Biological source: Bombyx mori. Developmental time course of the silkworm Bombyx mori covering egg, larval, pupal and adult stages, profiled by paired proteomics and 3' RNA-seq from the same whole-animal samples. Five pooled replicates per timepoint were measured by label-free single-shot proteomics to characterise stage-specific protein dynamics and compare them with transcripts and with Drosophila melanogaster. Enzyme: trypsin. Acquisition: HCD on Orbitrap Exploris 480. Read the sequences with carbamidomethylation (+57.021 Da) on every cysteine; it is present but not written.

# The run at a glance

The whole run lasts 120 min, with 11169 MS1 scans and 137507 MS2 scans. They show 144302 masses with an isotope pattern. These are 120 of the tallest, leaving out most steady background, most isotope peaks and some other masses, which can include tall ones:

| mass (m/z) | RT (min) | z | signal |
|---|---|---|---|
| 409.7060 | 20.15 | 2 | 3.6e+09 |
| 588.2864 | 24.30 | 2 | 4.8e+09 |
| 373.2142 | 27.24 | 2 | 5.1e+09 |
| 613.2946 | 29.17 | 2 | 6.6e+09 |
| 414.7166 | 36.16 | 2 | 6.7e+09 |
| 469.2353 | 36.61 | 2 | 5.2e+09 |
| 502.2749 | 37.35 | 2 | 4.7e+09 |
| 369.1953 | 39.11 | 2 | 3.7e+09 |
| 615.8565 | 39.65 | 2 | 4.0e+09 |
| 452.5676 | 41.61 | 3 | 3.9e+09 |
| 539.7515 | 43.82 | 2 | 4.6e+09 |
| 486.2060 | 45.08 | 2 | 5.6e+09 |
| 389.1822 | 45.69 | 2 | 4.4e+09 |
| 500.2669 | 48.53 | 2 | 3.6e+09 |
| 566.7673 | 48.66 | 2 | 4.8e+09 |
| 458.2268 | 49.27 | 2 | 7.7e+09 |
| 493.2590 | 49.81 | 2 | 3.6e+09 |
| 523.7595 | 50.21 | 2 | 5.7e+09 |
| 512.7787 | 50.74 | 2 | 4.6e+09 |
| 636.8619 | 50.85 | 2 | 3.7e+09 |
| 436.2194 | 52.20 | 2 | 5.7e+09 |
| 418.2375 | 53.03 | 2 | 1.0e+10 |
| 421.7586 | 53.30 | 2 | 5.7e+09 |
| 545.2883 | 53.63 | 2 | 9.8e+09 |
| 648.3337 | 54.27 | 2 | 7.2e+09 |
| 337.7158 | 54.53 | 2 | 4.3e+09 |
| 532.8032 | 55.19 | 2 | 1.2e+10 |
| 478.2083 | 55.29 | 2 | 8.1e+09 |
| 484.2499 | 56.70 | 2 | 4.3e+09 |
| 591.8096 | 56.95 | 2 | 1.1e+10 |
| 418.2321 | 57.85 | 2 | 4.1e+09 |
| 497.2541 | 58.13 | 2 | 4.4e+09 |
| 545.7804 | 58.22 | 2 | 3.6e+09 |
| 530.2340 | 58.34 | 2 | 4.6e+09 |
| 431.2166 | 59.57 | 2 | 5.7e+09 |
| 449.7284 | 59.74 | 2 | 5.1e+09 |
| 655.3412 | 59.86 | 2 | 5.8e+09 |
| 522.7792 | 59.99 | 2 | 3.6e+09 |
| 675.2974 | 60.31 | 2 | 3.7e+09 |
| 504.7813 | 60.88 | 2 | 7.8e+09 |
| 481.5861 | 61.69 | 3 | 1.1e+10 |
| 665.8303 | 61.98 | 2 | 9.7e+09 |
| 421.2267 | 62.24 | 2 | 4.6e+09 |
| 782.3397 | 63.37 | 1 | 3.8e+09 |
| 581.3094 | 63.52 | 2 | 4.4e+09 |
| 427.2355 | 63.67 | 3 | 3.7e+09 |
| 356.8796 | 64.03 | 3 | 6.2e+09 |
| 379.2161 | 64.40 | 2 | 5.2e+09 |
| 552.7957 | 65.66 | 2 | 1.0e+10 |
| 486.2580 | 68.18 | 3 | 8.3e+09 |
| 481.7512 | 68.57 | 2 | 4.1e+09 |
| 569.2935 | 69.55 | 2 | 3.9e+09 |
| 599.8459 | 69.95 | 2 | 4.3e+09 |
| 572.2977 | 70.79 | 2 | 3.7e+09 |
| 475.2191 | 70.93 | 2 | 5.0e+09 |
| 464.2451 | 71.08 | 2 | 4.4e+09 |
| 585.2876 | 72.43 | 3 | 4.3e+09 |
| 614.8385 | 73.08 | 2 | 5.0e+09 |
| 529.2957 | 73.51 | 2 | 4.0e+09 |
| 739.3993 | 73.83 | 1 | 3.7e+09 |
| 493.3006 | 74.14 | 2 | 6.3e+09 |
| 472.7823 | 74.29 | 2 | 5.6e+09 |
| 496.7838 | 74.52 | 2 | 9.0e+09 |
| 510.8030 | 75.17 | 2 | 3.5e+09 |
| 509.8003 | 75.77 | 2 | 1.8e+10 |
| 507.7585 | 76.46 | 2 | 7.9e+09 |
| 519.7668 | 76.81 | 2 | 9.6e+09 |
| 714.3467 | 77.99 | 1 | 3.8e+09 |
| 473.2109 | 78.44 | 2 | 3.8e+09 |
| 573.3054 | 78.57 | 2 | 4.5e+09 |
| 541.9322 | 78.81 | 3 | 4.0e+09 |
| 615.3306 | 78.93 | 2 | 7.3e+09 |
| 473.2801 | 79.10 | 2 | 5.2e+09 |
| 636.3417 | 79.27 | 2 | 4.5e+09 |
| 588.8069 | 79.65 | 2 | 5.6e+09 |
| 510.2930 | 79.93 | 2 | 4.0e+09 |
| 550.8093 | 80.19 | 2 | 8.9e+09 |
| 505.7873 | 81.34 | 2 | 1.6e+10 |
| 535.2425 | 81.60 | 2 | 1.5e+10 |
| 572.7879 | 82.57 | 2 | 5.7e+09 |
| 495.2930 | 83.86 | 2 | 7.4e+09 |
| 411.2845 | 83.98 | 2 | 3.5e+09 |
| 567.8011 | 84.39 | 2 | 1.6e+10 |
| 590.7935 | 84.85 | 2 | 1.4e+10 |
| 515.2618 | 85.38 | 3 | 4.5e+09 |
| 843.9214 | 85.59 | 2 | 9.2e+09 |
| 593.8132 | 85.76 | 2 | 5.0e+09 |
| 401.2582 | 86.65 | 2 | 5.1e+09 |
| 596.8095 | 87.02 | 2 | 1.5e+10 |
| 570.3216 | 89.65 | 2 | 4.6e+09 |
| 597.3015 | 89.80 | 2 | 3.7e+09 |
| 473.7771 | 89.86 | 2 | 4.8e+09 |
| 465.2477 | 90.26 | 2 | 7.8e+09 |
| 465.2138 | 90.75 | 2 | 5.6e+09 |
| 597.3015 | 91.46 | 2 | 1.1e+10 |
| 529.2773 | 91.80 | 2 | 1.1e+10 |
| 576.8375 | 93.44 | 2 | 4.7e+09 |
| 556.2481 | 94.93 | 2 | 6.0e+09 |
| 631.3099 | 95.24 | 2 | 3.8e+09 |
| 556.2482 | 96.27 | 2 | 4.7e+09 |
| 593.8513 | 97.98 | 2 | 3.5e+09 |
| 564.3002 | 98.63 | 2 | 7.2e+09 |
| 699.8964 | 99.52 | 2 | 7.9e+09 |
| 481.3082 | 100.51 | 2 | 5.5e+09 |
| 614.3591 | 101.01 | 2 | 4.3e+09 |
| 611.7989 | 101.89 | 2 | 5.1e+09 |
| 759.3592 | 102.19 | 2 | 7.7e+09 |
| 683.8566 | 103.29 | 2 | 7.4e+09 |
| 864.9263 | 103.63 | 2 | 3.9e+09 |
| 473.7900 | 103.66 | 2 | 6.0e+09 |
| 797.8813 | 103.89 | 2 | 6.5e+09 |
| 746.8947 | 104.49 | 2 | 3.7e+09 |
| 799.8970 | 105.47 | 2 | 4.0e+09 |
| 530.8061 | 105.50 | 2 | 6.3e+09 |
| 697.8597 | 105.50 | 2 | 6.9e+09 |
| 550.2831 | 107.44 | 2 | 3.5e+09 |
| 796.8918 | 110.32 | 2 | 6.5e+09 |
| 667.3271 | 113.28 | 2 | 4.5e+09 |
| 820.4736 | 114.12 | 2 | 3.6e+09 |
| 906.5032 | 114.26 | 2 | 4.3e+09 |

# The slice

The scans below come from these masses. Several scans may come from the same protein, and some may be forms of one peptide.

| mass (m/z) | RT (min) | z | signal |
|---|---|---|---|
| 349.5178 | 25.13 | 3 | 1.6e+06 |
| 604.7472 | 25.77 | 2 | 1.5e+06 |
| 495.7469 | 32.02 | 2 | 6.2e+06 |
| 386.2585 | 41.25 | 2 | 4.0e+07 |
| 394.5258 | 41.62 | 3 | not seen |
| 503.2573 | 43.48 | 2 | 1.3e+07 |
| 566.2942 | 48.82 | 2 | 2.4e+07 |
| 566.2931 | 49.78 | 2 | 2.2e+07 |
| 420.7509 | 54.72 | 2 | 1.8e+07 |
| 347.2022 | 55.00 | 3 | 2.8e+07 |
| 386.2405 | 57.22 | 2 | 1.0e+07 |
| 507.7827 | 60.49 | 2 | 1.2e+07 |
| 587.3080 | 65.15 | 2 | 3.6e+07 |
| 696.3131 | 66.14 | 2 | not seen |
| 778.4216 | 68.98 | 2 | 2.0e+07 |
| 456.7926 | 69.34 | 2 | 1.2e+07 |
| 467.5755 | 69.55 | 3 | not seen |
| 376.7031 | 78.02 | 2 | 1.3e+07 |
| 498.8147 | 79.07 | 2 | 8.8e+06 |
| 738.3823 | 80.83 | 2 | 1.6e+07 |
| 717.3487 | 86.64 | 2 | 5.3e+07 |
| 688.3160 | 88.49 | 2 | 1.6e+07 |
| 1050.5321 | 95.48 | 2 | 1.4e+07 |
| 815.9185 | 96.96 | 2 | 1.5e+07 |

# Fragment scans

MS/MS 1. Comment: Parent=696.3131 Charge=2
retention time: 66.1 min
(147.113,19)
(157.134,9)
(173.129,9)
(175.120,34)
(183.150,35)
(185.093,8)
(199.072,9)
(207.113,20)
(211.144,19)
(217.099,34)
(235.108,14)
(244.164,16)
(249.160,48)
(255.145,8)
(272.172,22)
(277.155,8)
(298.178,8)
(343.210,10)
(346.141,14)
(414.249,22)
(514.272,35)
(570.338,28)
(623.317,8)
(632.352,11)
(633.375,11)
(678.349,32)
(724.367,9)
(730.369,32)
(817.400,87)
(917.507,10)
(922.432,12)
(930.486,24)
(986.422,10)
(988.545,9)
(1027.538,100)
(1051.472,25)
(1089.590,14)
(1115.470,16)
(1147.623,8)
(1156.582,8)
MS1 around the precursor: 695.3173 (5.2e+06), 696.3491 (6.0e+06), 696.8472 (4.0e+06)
Peak identities:
175.120 → y1 +R
623.317 → y5
724.367 → y6 +T
986.422 → y8 +DM[+15.9949]
1115.470 → y9 +E
277.155 → b2 +YI
922.432 → y8-CH4SO
1051.472 → y9-CH4SO
249.160 → a2
Putative peptide: YIEDM[+15.9949]TSVFDR, 99%
Source protein: Protein kinase C and casein kinase substrate in neurons protein 1 (A0A8R2M0T2)

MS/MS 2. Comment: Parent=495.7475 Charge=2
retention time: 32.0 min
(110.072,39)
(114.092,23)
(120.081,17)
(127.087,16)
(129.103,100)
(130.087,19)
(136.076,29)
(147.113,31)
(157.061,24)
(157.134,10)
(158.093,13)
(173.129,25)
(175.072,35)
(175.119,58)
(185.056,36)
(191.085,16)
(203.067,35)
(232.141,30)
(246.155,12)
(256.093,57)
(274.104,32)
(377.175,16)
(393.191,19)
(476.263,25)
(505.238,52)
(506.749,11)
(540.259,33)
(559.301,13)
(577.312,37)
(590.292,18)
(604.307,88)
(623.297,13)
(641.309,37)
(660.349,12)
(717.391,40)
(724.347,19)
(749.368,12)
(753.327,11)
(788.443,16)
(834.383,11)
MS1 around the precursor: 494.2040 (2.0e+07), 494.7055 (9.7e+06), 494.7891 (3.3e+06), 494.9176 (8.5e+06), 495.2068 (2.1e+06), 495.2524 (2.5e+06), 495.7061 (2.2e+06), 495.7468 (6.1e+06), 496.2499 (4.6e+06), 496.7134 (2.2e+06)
Peak identities:
175.119 → y1 +R
377.175 → y3 +SD
505.238 → y4 +Q
604.307 → y5 +V
717.391 → y6 +L
203.067 → b2 +DS
274.104 → b3 +A
158.093 → y1-NH3
185.056 → b2-H2O
256.093 → b3-H2O
175.072 → a2
Putative peptide: DSALVQSDR, 95%
Source protein: Lysosomal dipeptide transporter MFSD1 (A0A8R1WK23)

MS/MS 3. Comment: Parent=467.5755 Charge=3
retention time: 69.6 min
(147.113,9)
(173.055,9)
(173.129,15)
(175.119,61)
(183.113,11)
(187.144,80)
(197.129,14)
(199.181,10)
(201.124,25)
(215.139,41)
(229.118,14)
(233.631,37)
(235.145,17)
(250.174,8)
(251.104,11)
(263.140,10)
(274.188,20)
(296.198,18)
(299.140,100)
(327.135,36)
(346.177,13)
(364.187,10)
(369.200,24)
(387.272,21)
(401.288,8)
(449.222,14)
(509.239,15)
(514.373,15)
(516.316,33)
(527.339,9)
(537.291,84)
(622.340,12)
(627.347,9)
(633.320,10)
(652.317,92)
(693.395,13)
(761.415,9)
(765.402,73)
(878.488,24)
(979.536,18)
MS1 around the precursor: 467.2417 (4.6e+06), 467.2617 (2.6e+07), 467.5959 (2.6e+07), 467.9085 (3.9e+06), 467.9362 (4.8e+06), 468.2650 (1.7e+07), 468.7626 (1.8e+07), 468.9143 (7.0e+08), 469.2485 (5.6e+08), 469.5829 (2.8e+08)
Peak identities:
175.119 → y1 +R
633.320 → y5
761.415 → y6 +K
215.139 → b2 +TI
449.222 → b7^2+
197.129 → b2-H2O
187.144 → a2
Putative peptide: TIDYFKEELSR, 65%; or something else, 35%
Source protein: UDP-glucuronic acid decarboxylase 1 (A0A8R1WI30), if the peptide is right

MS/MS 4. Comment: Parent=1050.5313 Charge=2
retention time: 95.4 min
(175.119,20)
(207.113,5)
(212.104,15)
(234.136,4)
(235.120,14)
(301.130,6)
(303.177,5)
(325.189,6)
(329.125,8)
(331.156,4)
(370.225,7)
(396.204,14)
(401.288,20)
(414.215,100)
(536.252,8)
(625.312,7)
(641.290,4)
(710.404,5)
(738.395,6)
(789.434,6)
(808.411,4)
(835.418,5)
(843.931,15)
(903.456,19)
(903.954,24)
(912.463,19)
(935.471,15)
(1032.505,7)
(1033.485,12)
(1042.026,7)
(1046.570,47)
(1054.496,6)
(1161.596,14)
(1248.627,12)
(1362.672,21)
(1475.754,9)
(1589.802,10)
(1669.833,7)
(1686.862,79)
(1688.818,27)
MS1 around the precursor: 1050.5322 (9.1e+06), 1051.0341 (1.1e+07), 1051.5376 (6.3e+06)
Peak identities: none made
Putative peptide: no confident match

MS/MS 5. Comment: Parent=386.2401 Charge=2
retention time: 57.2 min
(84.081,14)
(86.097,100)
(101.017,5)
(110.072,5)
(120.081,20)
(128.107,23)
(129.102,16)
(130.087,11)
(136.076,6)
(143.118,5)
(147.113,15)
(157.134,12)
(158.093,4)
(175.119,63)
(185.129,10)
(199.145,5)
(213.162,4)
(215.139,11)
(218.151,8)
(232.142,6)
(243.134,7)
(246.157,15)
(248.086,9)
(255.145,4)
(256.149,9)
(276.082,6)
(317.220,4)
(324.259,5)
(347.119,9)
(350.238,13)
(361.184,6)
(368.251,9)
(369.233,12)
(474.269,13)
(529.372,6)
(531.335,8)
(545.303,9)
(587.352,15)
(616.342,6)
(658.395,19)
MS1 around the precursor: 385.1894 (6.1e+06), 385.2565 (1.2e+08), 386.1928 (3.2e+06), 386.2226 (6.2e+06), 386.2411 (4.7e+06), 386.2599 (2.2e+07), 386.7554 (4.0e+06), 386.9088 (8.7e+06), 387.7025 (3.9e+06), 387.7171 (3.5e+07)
Peak identities:
175.119 → y1 +R
232.142 → y2 +G
361.184 → y3 +E
474.269 → y4 +L
587.352 → y5 +I
658.395 → y6 +A
185.129 → b2 +IA
158.093 → y1-NH3
157.134 → a2
215.139 → int. LE-CO
243.134 → int. LE
86.097 → imm(L/I)
Putative peptide: IAILEGR, 70%; or IALEGLR, 25%
Another sequence also explains some of the peaks.
Source protein: UDP-glucuronic acid decarboxylase 1 (A0A8R1WI30), if the peptide is right

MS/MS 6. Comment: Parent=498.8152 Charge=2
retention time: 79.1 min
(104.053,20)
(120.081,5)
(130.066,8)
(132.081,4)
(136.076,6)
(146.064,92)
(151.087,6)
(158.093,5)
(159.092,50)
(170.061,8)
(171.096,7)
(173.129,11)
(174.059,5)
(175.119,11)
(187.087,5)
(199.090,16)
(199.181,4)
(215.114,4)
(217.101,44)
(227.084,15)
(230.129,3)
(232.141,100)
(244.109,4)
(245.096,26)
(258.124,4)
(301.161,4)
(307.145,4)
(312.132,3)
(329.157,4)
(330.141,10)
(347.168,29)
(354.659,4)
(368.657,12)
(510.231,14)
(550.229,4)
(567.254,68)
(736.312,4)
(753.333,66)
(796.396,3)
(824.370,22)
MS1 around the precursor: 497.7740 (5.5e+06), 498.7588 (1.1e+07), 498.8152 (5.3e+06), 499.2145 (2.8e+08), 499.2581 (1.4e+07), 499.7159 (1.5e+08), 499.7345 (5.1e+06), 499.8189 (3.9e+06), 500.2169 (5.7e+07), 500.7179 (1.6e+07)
Peak identities: none made
Putative peptide: none found

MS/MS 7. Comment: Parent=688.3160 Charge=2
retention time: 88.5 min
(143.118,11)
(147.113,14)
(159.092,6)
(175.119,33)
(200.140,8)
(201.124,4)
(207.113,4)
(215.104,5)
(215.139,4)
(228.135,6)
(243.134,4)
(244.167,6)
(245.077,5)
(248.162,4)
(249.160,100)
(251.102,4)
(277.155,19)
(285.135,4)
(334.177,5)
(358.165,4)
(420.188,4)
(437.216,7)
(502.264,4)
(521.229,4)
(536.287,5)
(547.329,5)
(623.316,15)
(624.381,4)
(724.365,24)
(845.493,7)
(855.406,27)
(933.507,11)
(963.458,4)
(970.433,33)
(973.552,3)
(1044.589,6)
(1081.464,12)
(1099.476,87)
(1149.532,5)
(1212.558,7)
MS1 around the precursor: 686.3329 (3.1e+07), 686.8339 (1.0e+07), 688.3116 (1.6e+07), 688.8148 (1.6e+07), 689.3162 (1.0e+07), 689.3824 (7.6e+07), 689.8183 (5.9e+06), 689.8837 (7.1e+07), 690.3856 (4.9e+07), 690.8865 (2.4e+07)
Relative to scan 1, this peptide measures about 15.99 Da lighter. Recurring here: scan 1's b2, y1, y5 and y6. Moved by the same mass: scan 1's y8 to 970.433, y9 to 1099.476.
Peak identities:
175.119 → y1 +R
437.216 → y3 +FD
536.287 → y4 +V
623.316 → y5 +S
724.365 → y6 +T
855.406 → y7 +M
970.433 → y8 +D
1099.476 → y9 +E
1212.558 → y10 +I
277.155 → b2 +YI
521.229 → b4 +ED
420.188 → y3-NH3
1081.464 → y9-H2O
249.160 → a2
215.139 → int. IE-CO
243.134 → int. IE
245.077 → int. ED
334.177 → int. SVF
358.165 → int. IED
Putative peptide: YIEDMTSVFDR, 99%
Source protein: Protein kinase C and casein kinase substrate in neurons protein 1 (A0A8R2M0T2)

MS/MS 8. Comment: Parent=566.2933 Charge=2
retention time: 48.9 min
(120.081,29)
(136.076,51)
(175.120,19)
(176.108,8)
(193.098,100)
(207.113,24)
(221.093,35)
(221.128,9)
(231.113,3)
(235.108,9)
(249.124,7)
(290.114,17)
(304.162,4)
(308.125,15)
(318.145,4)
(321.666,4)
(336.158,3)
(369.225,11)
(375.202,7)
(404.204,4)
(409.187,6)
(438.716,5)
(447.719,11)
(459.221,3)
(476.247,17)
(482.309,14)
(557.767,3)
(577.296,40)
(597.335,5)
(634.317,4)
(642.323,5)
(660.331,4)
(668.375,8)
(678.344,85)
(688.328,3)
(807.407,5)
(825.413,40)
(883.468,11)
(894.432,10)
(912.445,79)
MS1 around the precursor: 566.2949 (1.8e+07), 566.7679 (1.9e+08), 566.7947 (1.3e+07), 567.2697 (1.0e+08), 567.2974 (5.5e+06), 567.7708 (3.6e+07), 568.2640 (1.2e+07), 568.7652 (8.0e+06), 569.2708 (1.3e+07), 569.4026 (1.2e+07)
Peak identities:
175.120 → y1 +R
369.225 → y3 +PP
482.309 → y4 +L
597.335 → y5 +D
668.375 → y6 +A
883.468 → y8 +SQ
249.124 → b2 +FT
336.158 → b3 +S
231.113 → b2-H2O
318.145 → b3-H2O
221.128 → a2
120.081 → imm(F)
Putative peptide: FTSQADLPPR, 99%
Source protein: Reticulon-like protein (A0A8R2LZJ9)
Likely co-fragmented peptide: GYSFTTTAER, 2+, precursor 566.77. Ions: b2 221.093, y2 304.162, b3 308.125, y3 375.202, y4 476.247, y5 577.296, y6 678.344, y7 825.413, y8 912.445

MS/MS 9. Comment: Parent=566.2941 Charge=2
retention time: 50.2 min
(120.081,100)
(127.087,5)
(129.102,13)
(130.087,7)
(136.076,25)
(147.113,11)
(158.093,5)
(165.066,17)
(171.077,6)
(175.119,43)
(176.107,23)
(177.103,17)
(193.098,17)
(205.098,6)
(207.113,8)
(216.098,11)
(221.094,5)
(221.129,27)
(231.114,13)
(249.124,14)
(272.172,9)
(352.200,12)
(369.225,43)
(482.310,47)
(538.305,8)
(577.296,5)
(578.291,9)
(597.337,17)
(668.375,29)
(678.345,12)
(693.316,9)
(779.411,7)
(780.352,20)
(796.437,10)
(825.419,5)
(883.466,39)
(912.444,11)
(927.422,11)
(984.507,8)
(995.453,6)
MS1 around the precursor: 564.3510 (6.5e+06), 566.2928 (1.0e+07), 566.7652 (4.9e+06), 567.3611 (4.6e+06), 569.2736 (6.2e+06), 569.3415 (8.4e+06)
The same precursor as scan 8. Shared peaks include that scan's b2, y1, y3, y4, y5, y6 and y8.
Peak identities:
175.119 → y1 +R
272.172 → y2 +P
369.225 → y3 +P
482.310 → y4 +L
597.337 → y5 +D
668.375 → y6 +A
796.437 → y7 +Q
883.466 → y8 +S
984.507 → y9 +T
249.124 → b2 +FT
158.093 → y1-NH3
352.200 → y3-NH3
779.411 → y7-NH3
231.114 → b2-H2O
221.129 → a2
216.098 → int. SQ
120.081 → imm(F)
Putative peptide: FTSQADLPPR, 99%
Source protein: Reticulon-like protein (A0A8R2LZJ9)

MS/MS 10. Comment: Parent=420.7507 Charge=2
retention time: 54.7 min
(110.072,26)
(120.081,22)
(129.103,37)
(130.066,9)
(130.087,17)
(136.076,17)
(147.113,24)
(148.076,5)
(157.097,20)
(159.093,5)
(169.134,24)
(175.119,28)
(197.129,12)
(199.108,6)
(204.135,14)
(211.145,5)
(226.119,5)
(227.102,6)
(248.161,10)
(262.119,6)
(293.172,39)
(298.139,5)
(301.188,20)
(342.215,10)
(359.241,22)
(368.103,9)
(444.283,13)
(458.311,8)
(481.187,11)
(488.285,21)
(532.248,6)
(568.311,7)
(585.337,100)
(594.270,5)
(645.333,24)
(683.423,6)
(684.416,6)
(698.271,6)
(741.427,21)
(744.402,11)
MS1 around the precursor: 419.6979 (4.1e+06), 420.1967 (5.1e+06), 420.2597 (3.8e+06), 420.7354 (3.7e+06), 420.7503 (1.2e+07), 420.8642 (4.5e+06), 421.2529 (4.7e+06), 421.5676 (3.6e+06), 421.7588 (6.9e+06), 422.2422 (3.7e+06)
Peak identities:
175.119 → y1 +R
359.241 → y3 +AL
488.285 → y4 +E
585.337 → y5 +P
293.172 → y5^2+
741.427 → y7 +GV
157.097 → b2 +VG
342.215 → y3-NH3
568.311 → y5-NH3
129.103 → a2
169.134 → int. VP-CO
197.129 → int. VP
199.108 → int. PE-CO
227.102 → int. PE
298.139 → int. PEA
Putative peptide: VGVPEALR, 99%
Source protein: Rab GTPase-activating protein 1-like (A0A8R1WL26)

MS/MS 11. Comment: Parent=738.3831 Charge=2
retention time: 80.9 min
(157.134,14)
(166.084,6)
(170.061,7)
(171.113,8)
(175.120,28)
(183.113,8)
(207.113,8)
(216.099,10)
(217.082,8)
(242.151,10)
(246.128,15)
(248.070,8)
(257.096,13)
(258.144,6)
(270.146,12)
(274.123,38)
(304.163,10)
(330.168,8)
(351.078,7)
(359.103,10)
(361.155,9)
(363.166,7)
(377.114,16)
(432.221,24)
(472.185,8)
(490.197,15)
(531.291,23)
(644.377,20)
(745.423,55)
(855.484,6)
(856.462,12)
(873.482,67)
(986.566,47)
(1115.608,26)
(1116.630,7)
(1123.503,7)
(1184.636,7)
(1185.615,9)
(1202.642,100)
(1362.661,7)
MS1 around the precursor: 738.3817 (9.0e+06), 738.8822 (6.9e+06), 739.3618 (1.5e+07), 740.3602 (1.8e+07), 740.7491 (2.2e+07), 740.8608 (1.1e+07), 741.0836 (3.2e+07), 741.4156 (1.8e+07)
Peak identities:
175.120 → y1 +R
304.163 → y2 +E
432.221 → y3 +Q
531.291 → y4 +V
644.377 → y5 +L
745.423 → y6 +T
873.482 → y7 +Q
986.566 → y8 +L
1115.608 → y9 +E
1202.642 → y10 +S
1362.661 → y11 +C
274.123 → b2 +LC
361.155 → b3 +S
490.197 → b4 +E
856.462 → y7-NH3
1184.636 → y10-H2O
1185.615 → y10-NH3
472.185 → b4-H2O
246.128 → a2
217.082 → int. SE
242.151 → int. LQ
248.070 → int. CS
330.168 → int. SEL
359.103 → int. CSE-H2O
377.114 → int. CSE
Putative peptide: LCSELQTLVQER, 99%
Source protein: Protein kinase C and casein kinase substrate in neurons protein 1 (A0A8R2M0T2)

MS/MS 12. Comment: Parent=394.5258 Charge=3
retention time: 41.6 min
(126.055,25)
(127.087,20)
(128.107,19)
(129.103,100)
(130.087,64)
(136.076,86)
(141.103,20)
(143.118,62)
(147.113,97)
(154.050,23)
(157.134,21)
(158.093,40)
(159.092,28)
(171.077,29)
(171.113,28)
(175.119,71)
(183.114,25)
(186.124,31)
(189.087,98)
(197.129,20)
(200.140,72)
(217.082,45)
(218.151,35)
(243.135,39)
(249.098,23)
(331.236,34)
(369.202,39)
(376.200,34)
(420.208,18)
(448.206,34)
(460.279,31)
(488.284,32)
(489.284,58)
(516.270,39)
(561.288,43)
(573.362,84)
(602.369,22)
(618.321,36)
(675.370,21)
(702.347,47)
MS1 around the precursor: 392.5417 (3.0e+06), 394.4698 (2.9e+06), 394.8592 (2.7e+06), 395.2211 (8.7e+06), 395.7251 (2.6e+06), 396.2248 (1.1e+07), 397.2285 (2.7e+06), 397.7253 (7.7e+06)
Peak identities:
175.119 → y1 +R
369.202 → y3 +GH
516.270 → y4 +F
702.347 → y5 +W
420.208 → y6^2+ +H
158.093 → y1-NH3
186.124 → a2
159.092 → imm(W)
Putative peptide: NVEHWFGHR, 99%
Source protein: UDP-glucuronic acid decarboxylase 1 (A0A8R1WI30)

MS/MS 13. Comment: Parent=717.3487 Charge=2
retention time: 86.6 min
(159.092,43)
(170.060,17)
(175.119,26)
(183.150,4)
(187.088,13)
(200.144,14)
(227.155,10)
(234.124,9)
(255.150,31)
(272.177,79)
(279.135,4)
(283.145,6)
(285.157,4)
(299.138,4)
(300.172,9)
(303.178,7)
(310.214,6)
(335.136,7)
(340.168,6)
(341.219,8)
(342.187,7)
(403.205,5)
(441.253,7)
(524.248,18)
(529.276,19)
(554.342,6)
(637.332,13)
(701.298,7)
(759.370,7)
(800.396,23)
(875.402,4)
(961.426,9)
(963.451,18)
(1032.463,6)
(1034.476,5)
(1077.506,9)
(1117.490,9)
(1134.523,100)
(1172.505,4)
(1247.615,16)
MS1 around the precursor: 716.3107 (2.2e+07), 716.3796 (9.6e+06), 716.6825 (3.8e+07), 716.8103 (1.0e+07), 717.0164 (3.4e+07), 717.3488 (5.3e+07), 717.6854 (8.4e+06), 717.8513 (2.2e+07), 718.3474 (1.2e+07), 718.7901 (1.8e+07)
Peak identities:
175.119 → y1 +R
524.248 → y4 +GYE
637.332 → y5 +I
800.396 → y6 +Y
963.451 → y7 +Y
1077.506 → y8 +N
1134.523 → y9 +G
1247.615 → y10 +I
300.172 → b2 +WI
1117.490 → y9-NH3
272.177 → a2
285.157 → int. IGN
335.136 → int. GNY
159.092 → imm(W)
Putative peptide: WIGNYYIGYER, 99%
Source protein: Lysosomal dipeptide transporter MFSD1 (A0A8R1WK23)
Likely co-fragmented peptide: MPIVIPSNYTASDTEPEQR, 3+, precursor 716.68. Ions: y2 303.178, b3 342.187, b4 441.253, y4 529.276, b5 554.342, y6 759.370, y8 961.426, y9 1032.463

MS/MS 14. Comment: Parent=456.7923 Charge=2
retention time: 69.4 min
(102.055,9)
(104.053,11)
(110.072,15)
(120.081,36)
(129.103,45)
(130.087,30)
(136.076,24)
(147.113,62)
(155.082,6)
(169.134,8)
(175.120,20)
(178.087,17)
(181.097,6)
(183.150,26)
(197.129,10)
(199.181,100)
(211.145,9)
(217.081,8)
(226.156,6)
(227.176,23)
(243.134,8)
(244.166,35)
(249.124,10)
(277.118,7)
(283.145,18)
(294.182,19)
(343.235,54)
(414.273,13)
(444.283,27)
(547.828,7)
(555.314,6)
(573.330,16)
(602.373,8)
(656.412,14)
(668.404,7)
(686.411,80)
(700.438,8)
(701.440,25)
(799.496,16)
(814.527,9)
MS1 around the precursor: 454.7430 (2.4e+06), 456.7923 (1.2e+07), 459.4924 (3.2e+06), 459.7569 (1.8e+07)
Peak identities:
147.113 → y1 +K
343.235 → y3 +PV
444.283 → y4 +T
573.330 → y5 +E
686.411 → y6 +I
799.496 → y7 +I
227.176 → b2 +LI
129.103 → y1-H2O
130.087 → y1-NH3
555.314 → y5-H2O
668.404 → y6-H2O
199.181 → a2
169.134 → int. PV-CO
197.129 → int. PV
243.134 → int. IE
102.055 → imm(E)
Putative peptide: LIIETPVK, 99%
Source protein: Rab GTPase-activating protein 1-like (A0A8R1WL26)

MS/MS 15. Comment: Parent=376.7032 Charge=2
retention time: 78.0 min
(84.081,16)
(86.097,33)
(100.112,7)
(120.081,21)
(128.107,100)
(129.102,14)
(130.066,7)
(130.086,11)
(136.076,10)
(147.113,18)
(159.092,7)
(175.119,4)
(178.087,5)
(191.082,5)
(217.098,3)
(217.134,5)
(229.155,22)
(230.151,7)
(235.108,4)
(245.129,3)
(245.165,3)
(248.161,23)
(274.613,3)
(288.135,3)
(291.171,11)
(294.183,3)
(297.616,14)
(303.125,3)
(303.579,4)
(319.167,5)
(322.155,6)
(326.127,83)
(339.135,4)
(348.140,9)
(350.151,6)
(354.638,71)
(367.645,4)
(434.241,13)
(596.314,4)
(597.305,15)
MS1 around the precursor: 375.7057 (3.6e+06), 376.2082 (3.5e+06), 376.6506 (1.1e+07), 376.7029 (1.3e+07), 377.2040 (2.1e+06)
Peak identities: none made
Putative peptide: unassigned

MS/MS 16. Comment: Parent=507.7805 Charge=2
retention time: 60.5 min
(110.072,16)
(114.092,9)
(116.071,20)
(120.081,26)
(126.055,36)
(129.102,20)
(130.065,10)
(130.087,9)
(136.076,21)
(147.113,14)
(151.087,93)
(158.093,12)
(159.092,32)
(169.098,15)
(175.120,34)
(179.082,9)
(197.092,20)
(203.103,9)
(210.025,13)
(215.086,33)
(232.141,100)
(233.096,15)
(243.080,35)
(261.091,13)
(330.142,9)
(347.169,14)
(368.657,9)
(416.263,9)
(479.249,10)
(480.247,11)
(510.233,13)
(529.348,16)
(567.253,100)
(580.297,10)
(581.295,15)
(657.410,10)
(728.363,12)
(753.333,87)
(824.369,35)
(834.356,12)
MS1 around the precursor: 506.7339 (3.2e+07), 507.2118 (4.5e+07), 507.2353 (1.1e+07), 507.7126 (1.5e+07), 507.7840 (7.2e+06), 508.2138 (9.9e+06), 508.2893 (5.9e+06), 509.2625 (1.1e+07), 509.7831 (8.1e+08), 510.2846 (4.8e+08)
Peak identities:
175.120 → y1 +R
416.263 → y3 +IQ
529.348 → y4 +L
657.410 → y5 +Q
158.093 → y1-NH3
581.295 → b5-H2O
Putative peptide: EDLQLIQR, 75%; or something else, 25%
Source protein: Ribosome biogenesis protein BOP1 homolog (A0A8R2M2K4), if the peptide is right

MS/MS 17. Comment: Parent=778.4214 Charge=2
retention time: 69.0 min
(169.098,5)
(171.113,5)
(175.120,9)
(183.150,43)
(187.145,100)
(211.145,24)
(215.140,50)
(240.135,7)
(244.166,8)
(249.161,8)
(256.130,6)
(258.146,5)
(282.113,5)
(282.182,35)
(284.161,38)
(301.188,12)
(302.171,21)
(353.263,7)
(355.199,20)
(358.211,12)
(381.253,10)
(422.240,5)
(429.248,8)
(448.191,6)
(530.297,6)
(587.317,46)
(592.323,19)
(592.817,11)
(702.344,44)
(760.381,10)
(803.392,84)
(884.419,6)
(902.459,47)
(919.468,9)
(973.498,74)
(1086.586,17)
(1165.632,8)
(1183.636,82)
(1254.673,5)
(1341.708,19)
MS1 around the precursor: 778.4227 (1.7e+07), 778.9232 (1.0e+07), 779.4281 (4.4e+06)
Peak identities:
244.166 → y2 +PK
301.188 → y3 +G
358.211 → y4 +G
429.248 → y5 +A
530.297 → y6 +T
587.317 → y7 +G
702.344 → y8 +N[+0.9840]
803.392 → y9 +T
902.459 → y10 +V
973.498 → y11 +A
1086.586 → y12 +I
1183.636 → y13 +P
592.323 → y13^2+
1254.673 → y14 +A
1341.708 → y15 +S
215.140 → b2 +TI
302.171 → b3 +S
1165.632 → y13-H2O
284.161 → b3-H2O
355.199 → b4-H2O
187.145 → a2
169.098 → int. AP
171.113 → int. AV
183.150 → int. PI-CO
211.145 → int. PI
256.130 → int. SAP
282.182 → int. API
381.253 → int. PIAV
Putative peptide: TISAPIAVTN[+0.9840]GTAGGPK, 99%
Source protein: Protein kinase C and casein kinase substrate in neurons protein 1 (A0A8R2M0T2)

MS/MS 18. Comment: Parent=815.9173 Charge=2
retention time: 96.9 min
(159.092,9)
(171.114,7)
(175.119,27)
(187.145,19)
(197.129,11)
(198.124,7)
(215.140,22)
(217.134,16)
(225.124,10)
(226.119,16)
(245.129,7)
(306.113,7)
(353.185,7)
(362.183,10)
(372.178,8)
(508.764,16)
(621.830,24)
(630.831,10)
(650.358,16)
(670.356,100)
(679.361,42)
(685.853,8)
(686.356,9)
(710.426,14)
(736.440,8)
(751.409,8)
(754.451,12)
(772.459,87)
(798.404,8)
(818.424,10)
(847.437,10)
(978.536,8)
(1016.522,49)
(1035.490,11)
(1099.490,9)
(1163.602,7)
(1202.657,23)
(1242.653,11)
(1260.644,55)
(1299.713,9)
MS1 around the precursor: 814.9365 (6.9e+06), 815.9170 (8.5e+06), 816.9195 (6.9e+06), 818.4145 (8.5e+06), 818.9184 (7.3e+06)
Peak identities:
175.119 → y1 +R
818.424 → y7
1016.522 → y9 +PT
508.764 → y9^2+
1163.602 → y10 +F
1260.644 → y11 +P
630.831 → y11^2+
751.409 → y13^2+ +LQ
1242.653 → y11-H2O
621.830 → y11-H2O^2+
685.853 → y12-H2O^2+
225.124 → b2-H2O
353.185 → b3-H2O
215.140 → a2
686.356 → y12-H2O^2+ isotope
Putative peptide: ELQPFPTGEALCLR, 90%
Source protein: Ribosome biogenesis protein BOP1 homolog (A0A8R2M2K4)

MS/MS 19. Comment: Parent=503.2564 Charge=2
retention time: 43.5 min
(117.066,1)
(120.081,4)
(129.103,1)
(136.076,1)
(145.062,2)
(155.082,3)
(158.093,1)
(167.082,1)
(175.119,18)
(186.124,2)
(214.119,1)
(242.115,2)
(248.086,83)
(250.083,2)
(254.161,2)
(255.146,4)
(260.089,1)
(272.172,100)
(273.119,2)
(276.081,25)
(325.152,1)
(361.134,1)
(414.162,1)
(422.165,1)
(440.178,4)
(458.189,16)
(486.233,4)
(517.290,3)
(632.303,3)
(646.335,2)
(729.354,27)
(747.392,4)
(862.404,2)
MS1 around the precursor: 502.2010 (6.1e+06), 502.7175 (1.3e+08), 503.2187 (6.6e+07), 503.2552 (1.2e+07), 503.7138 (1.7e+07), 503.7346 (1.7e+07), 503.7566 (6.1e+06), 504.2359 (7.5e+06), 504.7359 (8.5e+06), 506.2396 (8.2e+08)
Peak identities: none made
Putative peptide: unknown

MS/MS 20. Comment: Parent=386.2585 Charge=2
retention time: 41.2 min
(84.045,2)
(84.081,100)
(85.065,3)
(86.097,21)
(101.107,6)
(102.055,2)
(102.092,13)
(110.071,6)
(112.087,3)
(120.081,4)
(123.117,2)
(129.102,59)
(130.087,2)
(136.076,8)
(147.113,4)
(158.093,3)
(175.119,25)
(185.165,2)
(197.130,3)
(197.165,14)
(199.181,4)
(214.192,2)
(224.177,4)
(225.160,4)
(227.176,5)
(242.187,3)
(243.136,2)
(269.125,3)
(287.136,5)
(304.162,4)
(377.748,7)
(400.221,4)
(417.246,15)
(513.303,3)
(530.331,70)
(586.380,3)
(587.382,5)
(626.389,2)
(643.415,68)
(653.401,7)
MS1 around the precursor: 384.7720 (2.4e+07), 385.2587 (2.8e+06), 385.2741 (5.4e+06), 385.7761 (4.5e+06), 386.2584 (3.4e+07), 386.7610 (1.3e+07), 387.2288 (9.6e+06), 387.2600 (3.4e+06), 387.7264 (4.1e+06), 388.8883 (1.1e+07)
Peak identities:
147.113 → y1 +K
417.246 → y4 +VNG
530.331 → y5 +I
643.415 → y6 +L
242.187 → b2 +KL
129.102 → y1-H2O
130.087 → y1-NH3
400.221 → y4-NH3
513.303 → y5-NH3
626.389 → y6-NH3
224.177 → b2-H2O
225.160 → b2-NH3
101.107 → a1
214.192 → a2
377.748 → precursor-NH3^2+
199.181 → int. LI-CO
227.176 → int. LI
84.081 → imm(K-NH3)
86.097 → imm(L/I)
Putative peptide: KLIVNGK, 90%
Source protein: WH2 domain-containing protein (A0A8R2QVJ4)

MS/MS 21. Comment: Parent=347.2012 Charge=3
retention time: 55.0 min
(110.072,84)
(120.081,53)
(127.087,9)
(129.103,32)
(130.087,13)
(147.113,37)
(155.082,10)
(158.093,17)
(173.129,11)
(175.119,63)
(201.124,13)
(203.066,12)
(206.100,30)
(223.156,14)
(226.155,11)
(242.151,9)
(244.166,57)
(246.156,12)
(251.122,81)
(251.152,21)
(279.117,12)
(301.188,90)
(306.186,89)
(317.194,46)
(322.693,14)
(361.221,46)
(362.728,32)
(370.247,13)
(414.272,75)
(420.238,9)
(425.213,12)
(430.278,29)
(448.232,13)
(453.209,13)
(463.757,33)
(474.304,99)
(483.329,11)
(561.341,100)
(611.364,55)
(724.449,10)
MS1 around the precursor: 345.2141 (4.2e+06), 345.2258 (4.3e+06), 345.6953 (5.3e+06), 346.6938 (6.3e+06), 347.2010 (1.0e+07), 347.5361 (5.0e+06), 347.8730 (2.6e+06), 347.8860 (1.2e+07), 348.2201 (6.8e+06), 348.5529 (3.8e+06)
Peak identities:
175.119 → y1 +R
361.221 → y3 +SV
474.304 → y4 +L
611.364 → y5 +H
306.186 → y5^2+
724.449 → y6 +L
362.728 → y6^2+
420.238 → y7^2+ +D
463.757 → y8^2+ +S
201.124 → b2 +LS
158.093 → y1-NH3
173.129 → a2
203.066 → int. SD
223.156 → int. LH-CO
251.152 → int. LH
453.209 → int. SDLH
110.072 → imm(H)
Putative peptide: LSDLHLSVR, 99%
Source protein: Protein kinase C and casein kinase substrate in neurons protein 1 (A0A8R2M0T2)
Likely co-fragmented peptide: KLQLEIAAR, 3+, precursor 347.89. Ions: y2 246.156, y3 317.194, b3 370.247, y4 430.278, b4 483.329

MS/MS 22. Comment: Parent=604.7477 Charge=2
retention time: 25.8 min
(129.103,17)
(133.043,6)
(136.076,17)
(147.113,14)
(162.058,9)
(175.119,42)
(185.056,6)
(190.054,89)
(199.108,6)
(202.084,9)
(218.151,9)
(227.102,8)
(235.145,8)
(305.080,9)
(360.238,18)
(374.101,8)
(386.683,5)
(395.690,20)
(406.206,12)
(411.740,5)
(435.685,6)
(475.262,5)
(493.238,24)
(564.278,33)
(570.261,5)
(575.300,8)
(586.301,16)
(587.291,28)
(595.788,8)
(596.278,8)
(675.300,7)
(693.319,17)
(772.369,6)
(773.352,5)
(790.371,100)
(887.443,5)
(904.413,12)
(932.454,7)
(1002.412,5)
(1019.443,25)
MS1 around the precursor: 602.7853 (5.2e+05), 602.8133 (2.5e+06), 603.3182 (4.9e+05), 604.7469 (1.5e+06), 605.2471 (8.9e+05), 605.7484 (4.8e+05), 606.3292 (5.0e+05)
Peak identities:
175.119 → y1 +R
406.206 → y4 +GSS
493.238 → y5 +S
564.278 → y6 +A
693.319 → y7 +E
790.371 → y8 +P
395.690 → y8^2+
904.413 → y9 +N
1019.443 → y10 +D
190.054 → b1 +[+42.0106]-M[+15.9949]
305.080 → b2 +D
773.352 → y8-NH3
386.683 → y8-H2O^2+
1002.412 → y10-NH3
162.058 → a1
199.108 → int. PE-CO
227.102 → int. PE
Putative peptide: [+42.0106]-M[+15.9949]DNPEASGSSR, 99%
Source protein: Lysosomal dipeptide transporter MFSD1 (A0A8R1WK23)

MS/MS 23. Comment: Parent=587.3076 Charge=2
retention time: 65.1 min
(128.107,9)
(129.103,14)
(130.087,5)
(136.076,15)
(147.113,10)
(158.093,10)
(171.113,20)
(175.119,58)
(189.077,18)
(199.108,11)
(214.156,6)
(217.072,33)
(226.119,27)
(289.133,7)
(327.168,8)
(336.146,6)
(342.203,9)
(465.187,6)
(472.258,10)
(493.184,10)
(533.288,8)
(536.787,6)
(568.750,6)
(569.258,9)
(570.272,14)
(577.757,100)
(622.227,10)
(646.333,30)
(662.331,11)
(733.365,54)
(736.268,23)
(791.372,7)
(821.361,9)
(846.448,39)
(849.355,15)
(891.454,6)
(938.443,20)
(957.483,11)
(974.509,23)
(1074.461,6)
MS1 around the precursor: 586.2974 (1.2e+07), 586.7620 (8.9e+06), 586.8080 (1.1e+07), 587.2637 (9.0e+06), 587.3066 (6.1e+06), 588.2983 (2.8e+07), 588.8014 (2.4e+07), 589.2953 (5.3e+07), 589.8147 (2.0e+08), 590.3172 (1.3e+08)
Peak identities:
175.119 → y1 +R
646.333 → y5
733.365 → y6 +S
846.448 → y7 +I
974.509 → y8 +Q
199.108 → b2 +TP
327.168 → b3 +Q
158.093 → y1-NH3
957.483 → y8-NH3
171.113 → a2
Putative peptide: TPQISPTSWR isolated at M+1, 99%
Source protein: Lysosomal dipeptide transporter MFSD1 (A0A8R1WK23)

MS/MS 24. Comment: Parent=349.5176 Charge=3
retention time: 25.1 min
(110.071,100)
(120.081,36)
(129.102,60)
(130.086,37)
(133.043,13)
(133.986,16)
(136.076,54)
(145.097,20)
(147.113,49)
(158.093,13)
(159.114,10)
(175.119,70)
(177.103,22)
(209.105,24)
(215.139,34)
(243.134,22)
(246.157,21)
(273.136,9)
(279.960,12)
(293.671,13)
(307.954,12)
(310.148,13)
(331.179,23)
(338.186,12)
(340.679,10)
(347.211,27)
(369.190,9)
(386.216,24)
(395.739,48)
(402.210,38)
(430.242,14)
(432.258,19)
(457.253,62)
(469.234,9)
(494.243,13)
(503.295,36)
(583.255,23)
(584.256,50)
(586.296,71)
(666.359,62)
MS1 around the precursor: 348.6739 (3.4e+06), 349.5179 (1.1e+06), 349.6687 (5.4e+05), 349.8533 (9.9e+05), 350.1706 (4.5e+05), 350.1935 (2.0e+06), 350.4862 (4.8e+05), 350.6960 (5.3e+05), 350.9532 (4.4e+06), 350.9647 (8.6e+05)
Peak identities:
175.119 → y1 +R
246.157 → y2 +A
432.258 → y4 +SV
503.295 → y5 +A
666.359 → y6 +Y
402.210 → y7^2+ +H
158.093 → y1-NH3
145.097 → a2
110.071 → imm(H)
136.076 → imm(Y)
Putative peptide: ATAHYASVAR, 99%
Source protein: Rab GTPase-activating protein 1-like (A0A8R1WL26)

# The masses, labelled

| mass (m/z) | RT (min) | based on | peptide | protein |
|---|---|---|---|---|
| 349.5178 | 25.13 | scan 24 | ATAHYASVAR | Rab GTPase-activating protein 1-like (A0A8R1WL26) |
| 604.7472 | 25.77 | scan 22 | [+42.0106]-M[+15.9949]DNPEASGSSR | Lysosomal dipeptide transporter MFSD1 (A0A8R1WK23) |
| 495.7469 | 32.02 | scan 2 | DSALVQSDR | Lysosomal dipeptide transporter MFSD1 (A0A8R1WK23) |
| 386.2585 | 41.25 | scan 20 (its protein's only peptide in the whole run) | KLIVNGK | WH2 domain-containing protein (A0A8R2QVJ4) (rests on one peptide) |
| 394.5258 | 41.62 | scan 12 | NVEHWFGHR | UDP-glucuronic acid decarboxylase 1 (A0A8R1WI30) |
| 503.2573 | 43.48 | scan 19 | unlabelled | - |
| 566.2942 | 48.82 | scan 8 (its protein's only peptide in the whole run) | FTSQADLPPR | Reticulon-like protein (A0A8R2LZJ9) (rests on one peptide) |
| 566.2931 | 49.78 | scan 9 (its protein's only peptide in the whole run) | FTSQADLPPR | Reticulon-like protein (A0A8R2LZJ9) (rests on one peptide) |
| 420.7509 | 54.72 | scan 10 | VGVPEALR | Rab GTPase-activating protein 1-like (A0A8R1WL26) |
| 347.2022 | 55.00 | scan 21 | LSDLHLSVR | Protein kinase C and casein kinase substrate in neurons protein 1 (A0A8R2M0T2) |
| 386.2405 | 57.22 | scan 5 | IAILEGR (uncertain) | UDP-glucuronic acid decarboxylase 1 (A0A8R1WI30), if the peptide is right |
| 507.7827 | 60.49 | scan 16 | EDLQLIQR (uncertain) | Ribosome biogenesis protein BOP1 homolog (A0A8R2M2K4), if the peptide is right |
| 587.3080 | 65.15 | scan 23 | TPQISPTSWR isolated at M+1 | Lysosomal dipeptide transporter MFSD1 (A0A8R1WK23) |
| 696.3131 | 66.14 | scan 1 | YIEDM[+15.9949]TSVFDR | Protein kinase C and casein kinase substrate in neurons protein 1 (A0A8R2M0T2) |
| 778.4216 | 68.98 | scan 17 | TISAPIAVTN[+0.9840]GTAGGPK | Protein kinase C and casein kinase substrate in neurons protein 1 (A0A8R2M0T2) |
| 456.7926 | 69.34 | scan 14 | LIIETPVK | Rab GTPase-activating protein 1-like (A0A8R1WL26) |
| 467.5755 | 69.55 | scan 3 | TIDYFKEELSR (uncertain) | UDP-glucuronic acid decarboxylase 1 (A0A8R1WI30), if the peptide is right |
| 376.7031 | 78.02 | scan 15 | unlabelled | - |
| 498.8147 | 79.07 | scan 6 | unlabelled | - |
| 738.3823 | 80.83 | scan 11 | LCSELQTLVQER | Protein kinase C and casein kinase substrate in neurons protein 1 (A0A8R2M0T2) |
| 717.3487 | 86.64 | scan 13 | WIGNYYIGYER | Lysosomal dipeptide transporter MFSD1 (A0A8R1WK23) |
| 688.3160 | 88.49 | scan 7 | YIEDMTSVFDR | Protein kinase C and casein kinase substrate in neurons protein 1 (A0A8R2M0T2) |
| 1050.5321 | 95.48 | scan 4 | unlabelled | - |
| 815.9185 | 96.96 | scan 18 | ELQPFPTGEALCLR | Ribosome biogenesis protein BOP1 homolog (A0A8R2M2K4) |

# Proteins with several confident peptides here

- Scans 1, 7, 11, 17 and 21: 4 peptides of Protein kinase C and casein kinase substrate in neurons protein 1 (A0A8R2M0T2). These scans cover residues 69-80, 125-133, 257-267 and 414-430 of its 524 residues.
- Scans 2, 13, 22 and 23: 4 peptides of Lysosomal dipeptide transporter MFSD1 (A0A8R1WK23). These scans cover residues 1-21, 185-195 and 488-496 of its 515 residues.
- Scans 10, 14 and 24: 3 peptides of Rab GTPase-activating protein 1-like (A0A8R1WL26). These scans cover residues 480-487, 613-620 and 918-927 of its 1139 residues.